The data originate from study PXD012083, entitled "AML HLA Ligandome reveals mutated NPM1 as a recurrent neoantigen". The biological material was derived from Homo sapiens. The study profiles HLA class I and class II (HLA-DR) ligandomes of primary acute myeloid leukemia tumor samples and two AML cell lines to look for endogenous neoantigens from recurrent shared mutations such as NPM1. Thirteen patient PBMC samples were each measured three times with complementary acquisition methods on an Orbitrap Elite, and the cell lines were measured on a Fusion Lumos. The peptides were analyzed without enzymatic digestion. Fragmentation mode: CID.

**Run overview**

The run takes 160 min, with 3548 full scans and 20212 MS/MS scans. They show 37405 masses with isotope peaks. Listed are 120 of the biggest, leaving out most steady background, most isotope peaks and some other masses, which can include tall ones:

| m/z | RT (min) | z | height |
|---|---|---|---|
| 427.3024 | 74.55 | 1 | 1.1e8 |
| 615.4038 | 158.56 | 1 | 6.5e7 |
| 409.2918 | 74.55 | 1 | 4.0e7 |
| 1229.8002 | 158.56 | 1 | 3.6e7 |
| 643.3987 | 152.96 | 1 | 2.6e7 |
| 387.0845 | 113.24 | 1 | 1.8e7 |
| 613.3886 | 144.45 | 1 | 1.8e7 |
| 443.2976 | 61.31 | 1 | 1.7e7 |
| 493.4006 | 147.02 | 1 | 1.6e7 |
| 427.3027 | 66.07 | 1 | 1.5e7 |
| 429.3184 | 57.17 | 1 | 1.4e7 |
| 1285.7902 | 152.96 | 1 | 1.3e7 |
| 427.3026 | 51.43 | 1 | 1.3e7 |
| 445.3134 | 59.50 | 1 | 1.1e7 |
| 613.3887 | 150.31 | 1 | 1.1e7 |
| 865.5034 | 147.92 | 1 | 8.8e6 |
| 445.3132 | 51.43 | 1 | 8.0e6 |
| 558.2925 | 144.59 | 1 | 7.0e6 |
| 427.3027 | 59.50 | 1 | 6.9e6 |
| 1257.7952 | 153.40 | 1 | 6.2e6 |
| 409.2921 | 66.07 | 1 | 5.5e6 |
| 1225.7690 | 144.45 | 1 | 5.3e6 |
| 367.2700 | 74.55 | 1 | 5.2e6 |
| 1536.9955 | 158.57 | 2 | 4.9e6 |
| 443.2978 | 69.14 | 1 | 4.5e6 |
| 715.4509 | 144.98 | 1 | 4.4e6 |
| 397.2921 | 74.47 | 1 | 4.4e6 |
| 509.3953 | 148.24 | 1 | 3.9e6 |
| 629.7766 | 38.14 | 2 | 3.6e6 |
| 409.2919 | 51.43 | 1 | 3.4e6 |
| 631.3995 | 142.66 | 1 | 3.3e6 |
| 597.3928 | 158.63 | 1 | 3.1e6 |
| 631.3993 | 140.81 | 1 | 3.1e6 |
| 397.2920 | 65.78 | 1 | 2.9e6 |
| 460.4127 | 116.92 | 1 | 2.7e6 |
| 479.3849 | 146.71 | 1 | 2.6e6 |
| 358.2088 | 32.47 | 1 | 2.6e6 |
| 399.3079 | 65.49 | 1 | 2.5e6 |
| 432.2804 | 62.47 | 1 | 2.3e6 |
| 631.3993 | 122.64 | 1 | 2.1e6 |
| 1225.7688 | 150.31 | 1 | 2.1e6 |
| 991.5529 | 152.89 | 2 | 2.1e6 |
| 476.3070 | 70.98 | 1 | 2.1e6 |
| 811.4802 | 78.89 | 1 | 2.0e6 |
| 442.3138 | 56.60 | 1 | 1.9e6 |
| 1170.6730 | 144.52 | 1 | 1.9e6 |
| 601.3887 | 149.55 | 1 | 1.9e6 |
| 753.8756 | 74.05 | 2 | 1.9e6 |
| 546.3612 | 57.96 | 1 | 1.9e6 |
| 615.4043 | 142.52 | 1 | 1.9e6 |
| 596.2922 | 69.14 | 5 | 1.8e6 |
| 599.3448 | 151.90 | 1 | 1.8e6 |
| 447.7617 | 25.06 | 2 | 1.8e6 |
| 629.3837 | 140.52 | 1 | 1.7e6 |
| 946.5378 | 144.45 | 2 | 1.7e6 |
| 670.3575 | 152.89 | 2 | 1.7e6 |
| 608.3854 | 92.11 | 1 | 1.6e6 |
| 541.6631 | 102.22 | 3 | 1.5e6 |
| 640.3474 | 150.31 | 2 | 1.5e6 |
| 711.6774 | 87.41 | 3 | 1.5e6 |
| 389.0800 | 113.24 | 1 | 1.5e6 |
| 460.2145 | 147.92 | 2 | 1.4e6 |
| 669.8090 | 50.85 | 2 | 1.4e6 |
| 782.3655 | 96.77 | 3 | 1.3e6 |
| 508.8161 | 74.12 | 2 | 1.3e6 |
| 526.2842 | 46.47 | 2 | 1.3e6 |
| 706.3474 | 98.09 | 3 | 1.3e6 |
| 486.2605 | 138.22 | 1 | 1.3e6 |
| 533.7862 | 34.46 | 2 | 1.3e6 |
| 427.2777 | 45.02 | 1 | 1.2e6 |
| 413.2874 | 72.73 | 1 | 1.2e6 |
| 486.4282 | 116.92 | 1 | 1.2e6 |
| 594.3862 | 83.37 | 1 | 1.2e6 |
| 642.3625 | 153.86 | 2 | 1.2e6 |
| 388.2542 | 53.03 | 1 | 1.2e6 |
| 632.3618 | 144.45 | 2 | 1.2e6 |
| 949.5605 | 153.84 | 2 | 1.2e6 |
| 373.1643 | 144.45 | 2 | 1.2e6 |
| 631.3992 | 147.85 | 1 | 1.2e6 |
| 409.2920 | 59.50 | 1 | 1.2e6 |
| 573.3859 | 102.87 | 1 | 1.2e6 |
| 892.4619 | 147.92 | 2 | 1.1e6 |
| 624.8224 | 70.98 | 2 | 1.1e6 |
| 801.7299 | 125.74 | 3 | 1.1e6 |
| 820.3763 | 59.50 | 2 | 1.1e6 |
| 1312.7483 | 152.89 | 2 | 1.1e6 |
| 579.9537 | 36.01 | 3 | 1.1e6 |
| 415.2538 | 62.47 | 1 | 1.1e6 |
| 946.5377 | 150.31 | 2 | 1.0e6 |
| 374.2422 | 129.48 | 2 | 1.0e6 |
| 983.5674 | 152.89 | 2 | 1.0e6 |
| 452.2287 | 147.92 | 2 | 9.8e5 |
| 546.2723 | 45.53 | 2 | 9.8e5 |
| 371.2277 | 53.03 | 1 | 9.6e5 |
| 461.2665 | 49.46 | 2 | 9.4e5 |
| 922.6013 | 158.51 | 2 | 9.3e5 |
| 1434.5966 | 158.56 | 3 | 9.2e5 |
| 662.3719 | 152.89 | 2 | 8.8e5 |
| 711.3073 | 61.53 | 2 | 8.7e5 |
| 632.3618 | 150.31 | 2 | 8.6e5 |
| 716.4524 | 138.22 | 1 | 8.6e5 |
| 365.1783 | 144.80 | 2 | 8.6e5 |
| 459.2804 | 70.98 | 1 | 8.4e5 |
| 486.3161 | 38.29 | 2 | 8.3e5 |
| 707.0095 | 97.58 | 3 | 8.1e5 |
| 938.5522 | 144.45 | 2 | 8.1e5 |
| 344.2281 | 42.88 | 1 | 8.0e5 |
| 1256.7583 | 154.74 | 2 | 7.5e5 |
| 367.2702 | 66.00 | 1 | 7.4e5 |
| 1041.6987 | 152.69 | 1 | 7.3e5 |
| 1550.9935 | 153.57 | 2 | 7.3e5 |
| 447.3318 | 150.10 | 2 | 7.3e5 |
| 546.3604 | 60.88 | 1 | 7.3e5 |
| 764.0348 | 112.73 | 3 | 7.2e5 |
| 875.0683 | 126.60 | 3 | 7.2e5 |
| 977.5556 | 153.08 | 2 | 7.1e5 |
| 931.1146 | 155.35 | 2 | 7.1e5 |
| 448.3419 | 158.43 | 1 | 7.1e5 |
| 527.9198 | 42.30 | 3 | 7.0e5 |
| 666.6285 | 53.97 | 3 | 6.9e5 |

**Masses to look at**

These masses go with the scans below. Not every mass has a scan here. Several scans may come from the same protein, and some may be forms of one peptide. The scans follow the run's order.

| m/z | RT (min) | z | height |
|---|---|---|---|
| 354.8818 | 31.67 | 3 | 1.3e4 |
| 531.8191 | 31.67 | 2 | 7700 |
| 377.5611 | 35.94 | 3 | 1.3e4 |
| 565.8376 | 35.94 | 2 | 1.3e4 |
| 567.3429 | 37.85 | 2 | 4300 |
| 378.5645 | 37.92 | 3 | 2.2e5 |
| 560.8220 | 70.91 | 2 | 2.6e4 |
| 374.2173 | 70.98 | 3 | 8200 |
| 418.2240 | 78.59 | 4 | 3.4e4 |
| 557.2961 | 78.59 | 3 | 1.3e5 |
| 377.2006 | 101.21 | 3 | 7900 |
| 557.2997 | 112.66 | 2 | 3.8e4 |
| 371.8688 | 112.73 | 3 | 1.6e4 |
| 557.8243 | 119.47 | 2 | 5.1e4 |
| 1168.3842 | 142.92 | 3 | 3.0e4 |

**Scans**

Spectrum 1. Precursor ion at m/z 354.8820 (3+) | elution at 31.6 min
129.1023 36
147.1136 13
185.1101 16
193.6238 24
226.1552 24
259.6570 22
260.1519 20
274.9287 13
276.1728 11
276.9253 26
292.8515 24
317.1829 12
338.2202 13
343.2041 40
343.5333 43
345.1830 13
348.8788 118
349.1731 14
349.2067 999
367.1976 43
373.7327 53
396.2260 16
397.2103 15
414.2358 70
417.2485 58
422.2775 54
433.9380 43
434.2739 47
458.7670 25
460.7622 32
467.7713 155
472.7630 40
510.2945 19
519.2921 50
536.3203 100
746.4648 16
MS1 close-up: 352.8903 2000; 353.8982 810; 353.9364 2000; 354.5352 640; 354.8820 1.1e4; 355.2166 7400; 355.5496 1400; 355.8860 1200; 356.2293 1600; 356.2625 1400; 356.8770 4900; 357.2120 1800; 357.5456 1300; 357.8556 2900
Peptide call: KTSPLNFKK (prob. 99%)
Protein: Tyrosine-protein kinase BTK (BTK, Q06187)
Annotated peaks:
- y1, 147.1136
- y3, 422.2775
- y4, 536.3203
- y6, 746.4648
- y6 2+, 373.7327
- y7 2+, 417.2485
- y8 2+, 467.7713
- b3, 317.1829
- b4, 414.2358
- b8 2+, 458.7670
- y1-H2O, 129.1023
- y4-NH3, 519.2921
- y4-NH3 2+, 260.1519
- b4-H2O, 396.2260
- b4-NH3, 397.2103
- b5-NH3, 510.2945
- p-H2O 3+, 348.8788
- p-NH3 3+, 349.2067
- internal-FK, 276.1728

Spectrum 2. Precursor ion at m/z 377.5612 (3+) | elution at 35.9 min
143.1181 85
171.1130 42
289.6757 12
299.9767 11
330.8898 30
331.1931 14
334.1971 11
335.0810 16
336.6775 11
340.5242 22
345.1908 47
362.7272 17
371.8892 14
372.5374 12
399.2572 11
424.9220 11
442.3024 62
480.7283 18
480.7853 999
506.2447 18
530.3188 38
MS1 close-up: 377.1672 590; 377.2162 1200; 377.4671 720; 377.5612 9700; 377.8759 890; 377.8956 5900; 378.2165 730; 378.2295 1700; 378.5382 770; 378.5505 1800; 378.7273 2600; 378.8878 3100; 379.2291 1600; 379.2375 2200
Peptide call: AVYRAQPVVK (prob. 90%)
Protein: Integrin alpha-IIb (ITGA2B, P08514)
Annotated peaks:
- y4, 442.3024
- y7 2+, 399.2572
- y8 2+, 480.7853
- y9 2+, 530.3188
- b2, 171.1130
- b6 2+, 345.1908
- b6-NH3 2+, 336.6775
- a2, 143.1181
- p-NH3 3+, 371.8892

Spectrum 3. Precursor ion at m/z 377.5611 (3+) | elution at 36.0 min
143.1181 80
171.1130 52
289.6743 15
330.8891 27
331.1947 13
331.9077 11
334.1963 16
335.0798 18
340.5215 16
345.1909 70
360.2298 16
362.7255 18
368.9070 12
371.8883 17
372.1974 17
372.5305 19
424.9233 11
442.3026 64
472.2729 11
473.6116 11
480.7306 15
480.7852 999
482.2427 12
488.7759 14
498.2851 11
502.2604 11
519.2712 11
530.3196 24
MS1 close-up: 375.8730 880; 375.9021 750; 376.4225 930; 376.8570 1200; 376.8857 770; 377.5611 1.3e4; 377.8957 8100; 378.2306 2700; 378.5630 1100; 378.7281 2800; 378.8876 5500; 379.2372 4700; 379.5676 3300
The same precursor as scan 2 and at about the same time. The peaks in common include scan 2's b2, b6 2+, y4, y8 2+ and y9 2+.
Peptide call: AVYRAQPVVK (prob. 90%)
Protein: Integrin alpha-IIb (ITGA2B, P08514)
Annotated peaks:
- y4, 442.3026
- y8 2+, 480.7852
- y9 2+, 530.3196
- b2, 171.1130
- b6 2+, 345.1909
- a2, 143.1181
- p-NH3 3+, 371.8883
- internal-YRAQ, 519.2712

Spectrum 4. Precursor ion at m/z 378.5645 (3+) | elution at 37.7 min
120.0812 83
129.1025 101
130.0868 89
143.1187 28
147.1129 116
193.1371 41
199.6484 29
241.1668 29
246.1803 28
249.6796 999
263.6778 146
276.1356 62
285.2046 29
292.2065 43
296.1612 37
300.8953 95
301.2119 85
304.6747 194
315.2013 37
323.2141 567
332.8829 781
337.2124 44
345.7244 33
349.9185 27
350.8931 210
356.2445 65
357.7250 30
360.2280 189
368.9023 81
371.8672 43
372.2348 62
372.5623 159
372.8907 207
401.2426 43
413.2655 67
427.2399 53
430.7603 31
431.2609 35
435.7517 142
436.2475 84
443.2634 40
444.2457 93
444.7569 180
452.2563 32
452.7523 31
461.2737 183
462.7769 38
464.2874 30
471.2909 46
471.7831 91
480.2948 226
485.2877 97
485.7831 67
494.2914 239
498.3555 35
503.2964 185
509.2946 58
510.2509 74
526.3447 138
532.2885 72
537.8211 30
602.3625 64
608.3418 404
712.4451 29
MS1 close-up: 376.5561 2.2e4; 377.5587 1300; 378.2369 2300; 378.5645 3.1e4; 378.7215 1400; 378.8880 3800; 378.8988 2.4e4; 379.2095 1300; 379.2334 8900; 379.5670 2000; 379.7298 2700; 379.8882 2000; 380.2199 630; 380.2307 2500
Peptide call: RKAGIFQSVK (prob. 99%)
Protein: Cytochrome c oxidase subunit 6C (COX6C, P09669)
Annotated peaks:
- y1, 147.1129
- y2, 246.1803
- y4, 461.2737
- y5, 608.3418
- y5 2+, 304.6747
- b2, 285.2046
- b3, 356.2445
- b4, 413.2655
- b5, 526.3447
- b5 2+, 263.6778
- b6 2+, 337.2124
- b7 2+, 401.2426
- b8 2+, 444.7569
- b9 2+, 494.2914
- y1-H2O, 129.1025
- y1-NH3, 130.0868
- y3-H2O, 315.2013
- y4-H2O, 443.2634
- y4-NH3, 444.2457
- y5-NH3 2+, 296.1612
- y9-H2O 2+, 480.2948
- b8-H2O 2+, 435.7517
- b8-NH3 2+, 436.2475
- b9-H2O 2+, 485.2877
- b9-NH3 2+, 485.7831
- a5, 498.3555
- p-H2O 3+, 372.5623
- p-NH3 3+, 372.8907
- internal-FQ, 276.1356
- imm F, 120.0812

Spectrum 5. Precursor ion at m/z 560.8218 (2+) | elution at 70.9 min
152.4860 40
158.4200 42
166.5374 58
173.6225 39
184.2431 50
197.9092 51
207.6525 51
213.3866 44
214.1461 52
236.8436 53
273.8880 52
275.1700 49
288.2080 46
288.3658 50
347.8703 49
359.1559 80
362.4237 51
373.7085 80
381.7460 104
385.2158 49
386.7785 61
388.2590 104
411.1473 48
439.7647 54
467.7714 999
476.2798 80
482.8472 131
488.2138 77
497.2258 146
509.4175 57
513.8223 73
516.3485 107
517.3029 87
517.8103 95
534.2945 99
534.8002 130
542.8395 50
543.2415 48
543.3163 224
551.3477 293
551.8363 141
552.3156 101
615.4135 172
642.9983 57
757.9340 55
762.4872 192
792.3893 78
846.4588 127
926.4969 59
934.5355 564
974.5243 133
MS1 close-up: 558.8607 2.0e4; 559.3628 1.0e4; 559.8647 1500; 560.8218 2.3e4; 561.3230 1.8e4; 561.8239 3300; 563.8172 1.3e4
Peptide call: SVGDFVKIQK (prob. 99%)
Protein: Cilia- and flagella-associated protein 337 (CFAP337, Q8IV35)
Annotated peaks:
- y2, 275.1700
- y3, 388.2590
- y4, 516.3485
- y5, 615.4135
- y6, 762.4872
- y6 2+, 381.7460
- y8, 934.5355
- y8 2+, 467.7714
- y9 2+, 517.3029
- b4, 359.1559
- b8, 846.4588
- b9, 974.5243
- b5-H2O, 488.2138
- p-NH3 2+, 552.3156

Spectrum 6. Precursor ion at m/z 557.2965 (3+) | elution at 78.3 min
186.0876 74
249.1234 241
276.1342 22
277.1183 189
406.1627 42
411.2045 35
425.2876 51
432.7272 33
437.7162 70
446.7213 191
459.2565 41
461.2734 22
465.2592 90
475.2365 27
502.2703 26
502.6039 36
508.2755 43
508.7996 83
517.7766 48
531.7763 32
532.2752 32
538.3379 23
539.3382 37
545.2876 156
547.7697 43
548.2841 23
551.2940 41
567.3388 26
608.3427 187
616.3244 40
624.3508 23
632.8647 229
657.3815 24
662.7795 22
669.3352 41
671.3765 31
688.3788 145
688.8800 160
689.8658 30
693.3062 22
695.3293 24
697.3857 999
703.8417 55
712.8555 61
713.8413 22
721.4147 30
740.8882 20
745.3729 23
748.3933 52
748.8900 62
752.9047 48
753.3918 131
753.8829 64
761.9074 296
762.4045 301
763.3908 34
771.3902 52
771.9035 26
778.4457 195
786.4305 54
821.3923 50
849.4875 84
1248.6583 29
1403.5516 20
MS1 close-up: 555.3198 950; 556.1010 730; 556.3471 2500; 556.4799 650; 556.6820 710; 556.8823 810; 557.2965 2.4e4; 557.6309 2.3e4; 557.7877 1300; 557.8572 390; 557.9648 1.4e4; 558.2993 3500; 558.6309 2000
Compared with scan 4, this peptide measures about 536.20 Da heavier. Shared peaks include scan 4's y4 and y5. Moved by the same mass, divided by the ion's charge: scan 4's b2 to 821.3923 (b6 here), b5 2+ to 531.7763 (b9 2+ here), b7 2+ to 669.3352 (b11 2+ here), b8 2+ to 712.8555 (b12 2+ here).
Peptide call: FEEMRKAGIFQSVK (prob. 99%)
Protein: Cytochrome c oxidase subunit 6C (COX6C, P09669)
Annotated peaks:
- y4, 461.2734
- y5, 608.3427
- y6, 721.4147
- y7, 778.4457
- y8, 849.4875
- y10 2+, 567.3388
- y11 2+, 632.8647
- y12 2+, 697.3857
- y12 3+, 465.2592
- y13 2+, 761.9074
- y13 3+, 508.2755
- b2, 277.1183
- b3, 406.1627
- b5, 693.3062
- b6, 821.3923
- b6 2+, 411.2045
- b7 2+, 446.7213
- b8 2+, 475.2365
- b9 2+, 531.7763
- b11 2+, 669.3352
- b12 2+, 712.8555
- y11-NH3 2+, 624.3508
- y12-H2O 2+, 688.3788
- y12-NH3 2+, 688.8800
- y13-H2O 2+, 752.9047
- b7-H2O 2+, 437.7162
- b12-H2O 2+, 703.8417
- b13-H2O 2+, 753.3918
- b13-NH3 2+, 753.8829
- a2, 249.1234
- p-H2O 3+, 551.2940
- internal-FQ, 276.1342
- internal-EMRK, 545.2876
- b9 2+ iso1, 532.2752
- y13 2+ iso1, 762.4045

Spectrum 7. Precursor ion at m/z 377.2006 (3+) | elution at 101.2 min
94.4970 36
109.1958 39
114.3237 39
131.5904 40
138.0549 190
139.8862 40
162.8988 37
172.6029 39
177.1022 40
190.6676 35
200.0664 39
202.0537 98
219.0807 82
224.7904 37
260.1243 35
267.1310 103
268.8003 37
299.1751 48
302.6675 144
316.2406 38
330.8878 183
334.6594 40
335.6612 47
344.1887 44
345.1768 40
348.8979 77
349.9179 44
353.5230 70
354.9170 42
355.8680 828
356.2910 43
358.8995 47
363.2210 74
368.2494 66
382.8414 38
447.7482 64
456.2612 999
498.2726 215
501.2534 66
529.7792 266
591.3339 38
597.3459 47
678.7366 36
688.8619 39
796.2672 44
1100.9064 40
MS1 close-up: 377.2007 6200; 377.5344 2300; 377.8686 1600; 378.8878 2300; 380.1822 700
Peptide call: AM(ox)WKVGFFK (prob. 99%)
Protein: Integrin alpha-IIb (ITGA2B, P08514)
Annotated peaks:
- y4, 498.2726
- y5, 597.3459
- y5 2+, 299.1751
- y6 2+, 363.2210
- y7 2+, 456.2612
- y8 2+, 529.7792
- y8 3+, 353.5230
- b2, 219.0807
- b4 2+, 267.1310
- b6 2+, 345.1768
- y7-NH3 2+, 447.7482
- p-CH4SO 3+, 355.8680

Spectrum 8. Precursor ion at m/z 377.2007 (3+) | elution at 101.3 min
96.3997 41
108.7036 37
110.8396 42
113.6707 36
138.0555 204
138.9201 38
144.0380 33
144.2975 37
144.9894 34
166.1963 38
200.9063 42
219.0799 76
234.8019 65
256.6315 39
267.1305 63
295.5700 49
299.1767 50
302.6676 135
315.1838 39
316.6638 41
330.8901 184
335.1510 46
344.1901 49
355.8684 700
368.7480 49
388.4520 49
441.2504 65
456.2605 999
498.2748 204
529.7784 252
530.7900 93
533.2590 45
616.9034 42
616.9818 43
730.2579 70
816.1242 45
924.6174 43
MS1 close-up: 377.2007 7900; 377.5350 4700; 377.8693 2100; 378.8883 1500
The same precursor as scan 7 and at about the same time. Shared peaks include scan 7's b2, b4 2+, y4, y5 2+, y7 2+ and y8 2+.
Peptide call: AM(ox)WKVGFFK (prob. 99%)
Protein: Integrin alpha-IIb (ITGA2B, P08514)
Annotated peaks:
- y3, 441.2504
- y4, 498.2748
- y5 2+, 299.1767
- y7 2+, 456.2605
- y8 2+, 529.7784
- b2, 219.0799
- b4, 533.2590
- b4 2+, 267.1305
- b5 2+, 316.6638
- p-CH4SO 3+, 355.8684
- internal-WK, 315.1838

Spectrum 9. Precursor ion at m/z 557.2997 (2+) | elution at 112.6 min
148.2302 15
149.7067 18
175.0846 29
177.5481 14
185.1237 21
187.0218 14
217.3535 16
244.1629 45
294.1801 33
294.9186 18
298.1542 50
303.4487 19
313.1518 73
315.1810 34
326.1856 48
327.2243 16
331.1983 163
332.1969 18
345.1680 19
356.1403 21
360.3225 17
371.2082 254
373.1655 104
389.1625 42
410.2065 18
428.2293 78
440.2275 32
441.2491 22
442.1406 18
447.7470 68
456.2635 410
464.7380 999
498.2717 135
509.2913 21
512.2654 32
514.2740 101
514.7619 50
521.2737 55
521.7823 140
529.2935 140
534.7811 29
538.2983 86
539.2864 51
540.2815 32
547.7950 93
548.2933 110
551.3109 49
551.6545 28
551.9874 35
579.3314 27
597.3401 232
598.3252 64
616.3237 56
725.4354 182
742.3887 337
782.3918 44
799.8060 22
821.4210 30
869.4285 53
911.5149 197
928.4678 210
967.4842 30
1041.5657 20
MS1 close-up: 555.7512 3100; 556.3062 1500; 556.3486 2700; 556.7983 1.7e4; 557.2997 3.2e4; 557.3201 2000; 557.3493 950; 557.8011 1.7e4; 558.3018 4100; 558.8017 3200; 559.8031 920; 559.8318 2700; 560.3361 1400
Against scan 7, this peptide measures about 16.00 Da lighter. Shared peaks include scan 7's y4, y5 and y7 2+. Shifted by that mass, divided by the ion's charge: scan 7's y8 2+ to 521.7823.
Peptide call: AMWKVGFFK (prob. 99%)
Protein: Integrin alpha-IIb (ITGA2B, P08514)
Annotated peaks:
- y2, 294.1801
- y3, 441.2491
- y4, 498.2717
- y5, 597.3401
- y6, 725.4354
- y7, 911.5149
- y7 2+, 456.2635
- y8 2+, 521.7823
- b3, 389.1625
- b5, 616.3237
- b8, 967.4842
- y7-NH3 2+, 447.7470
- b5-H2O, 598.3252
- p-H2O 2+, 548.2933

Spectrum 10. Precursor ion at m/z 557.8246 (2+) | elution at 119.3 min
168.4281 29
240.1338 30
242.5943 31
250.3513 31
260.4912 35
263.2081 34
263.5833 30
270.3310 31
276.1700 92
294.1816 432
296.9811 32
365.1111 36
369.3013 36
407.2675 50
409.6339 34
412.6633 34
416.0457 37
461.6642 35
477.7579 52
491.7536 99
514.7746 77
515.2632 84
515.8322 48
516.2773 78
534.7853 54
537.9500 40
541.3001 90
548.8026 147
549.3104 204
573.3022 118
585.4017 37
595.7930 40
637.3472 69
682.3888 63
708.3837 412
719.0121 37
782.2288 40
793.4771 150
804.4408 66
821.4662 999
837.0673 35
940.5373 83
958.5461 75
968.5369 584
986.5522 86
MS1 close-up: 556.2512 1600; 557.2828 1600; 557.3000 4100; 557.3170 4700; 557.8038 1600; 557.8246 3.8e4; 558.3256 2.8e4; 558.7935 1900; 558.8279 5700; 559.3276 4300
Peptide call: RLYFGALFK (prob. 99%)
Protein: Cas scaffolding protein family member 4 (CASS4, Q9NQ75)
Annotated peaks:
- y2, 294.1816
- y3, 407.2675
- y6, 682.3888
- y8, 958.5461
- b5, 637.3472
- b6, 708.3837
- b7, 821.4662
- b8, 968.5369
- y2-H2O, 276.1700
- b7-NH3, 804.4408
- a7, 793.4771
- a8, 940.5373
- p-NH3 2+, 549.3104

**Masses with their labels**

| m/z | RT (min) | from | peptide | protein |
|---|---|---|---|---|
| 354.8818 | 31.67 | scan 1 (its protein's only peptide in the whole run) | KTSPLNFKK | BTK (rests on one peptide) |
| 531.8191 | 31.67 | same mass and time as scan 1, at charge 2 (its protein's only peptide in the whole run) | KTSPLNFKK | BTK (rests on one peptide) |
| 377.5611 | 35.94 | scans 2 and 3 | AVYRAQPVVK | ITGA2B |
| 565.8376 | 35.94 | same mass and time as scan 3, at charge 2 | AVYRAQPVVK | ITGA2B |
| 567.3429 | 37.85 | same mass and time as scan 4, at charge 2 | RKAGIFQSVK | COX6C |
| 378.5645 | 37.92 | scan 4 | RKAGIFQSVK | COX6C |
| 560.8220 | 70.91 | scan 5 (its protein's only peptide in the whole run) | SVGDFVKIQK | CFAP337 (rests on one peptide) |
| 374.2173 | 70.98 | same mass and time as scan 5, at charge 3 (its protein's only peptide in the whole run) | SVGDFVKIQK | CFAP337 (rests on one peptide) |
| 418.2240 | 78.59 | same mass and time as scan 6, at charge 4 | FEEMRKAGIFQSVK | COX6C |
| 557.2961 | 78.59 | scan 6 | FEEMRKAGIFQSVK | COX6C |
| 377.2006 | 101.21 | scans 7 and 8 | AM(ox)WKVGFFK | ITGA2B |
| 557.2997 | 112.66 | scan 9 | AMWKVGFFK | ITGA2B |
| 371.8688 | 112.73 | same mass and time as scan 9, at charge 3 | AMWKVGFFK | ITGA2B |
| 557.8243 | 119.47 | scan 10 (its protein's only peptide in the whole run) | RLYFGALFK | CASS4 (rests on one peptide) |
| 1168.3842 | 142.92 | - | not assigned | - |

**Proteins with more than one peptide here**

- Scans 2, 3, 7, 8 and 9: 2 peptides of Integrin alpha-IIb (ITGA2B, P08514). These scans cover residues 477-486 and 1017-1025 of its 1039 residues.
- Scans 4 and 6: 2 peptides of Cytochrome c oxidase subunit 6C (COX6C, P09669). These scans cover residues 62-75 of its 75 residues.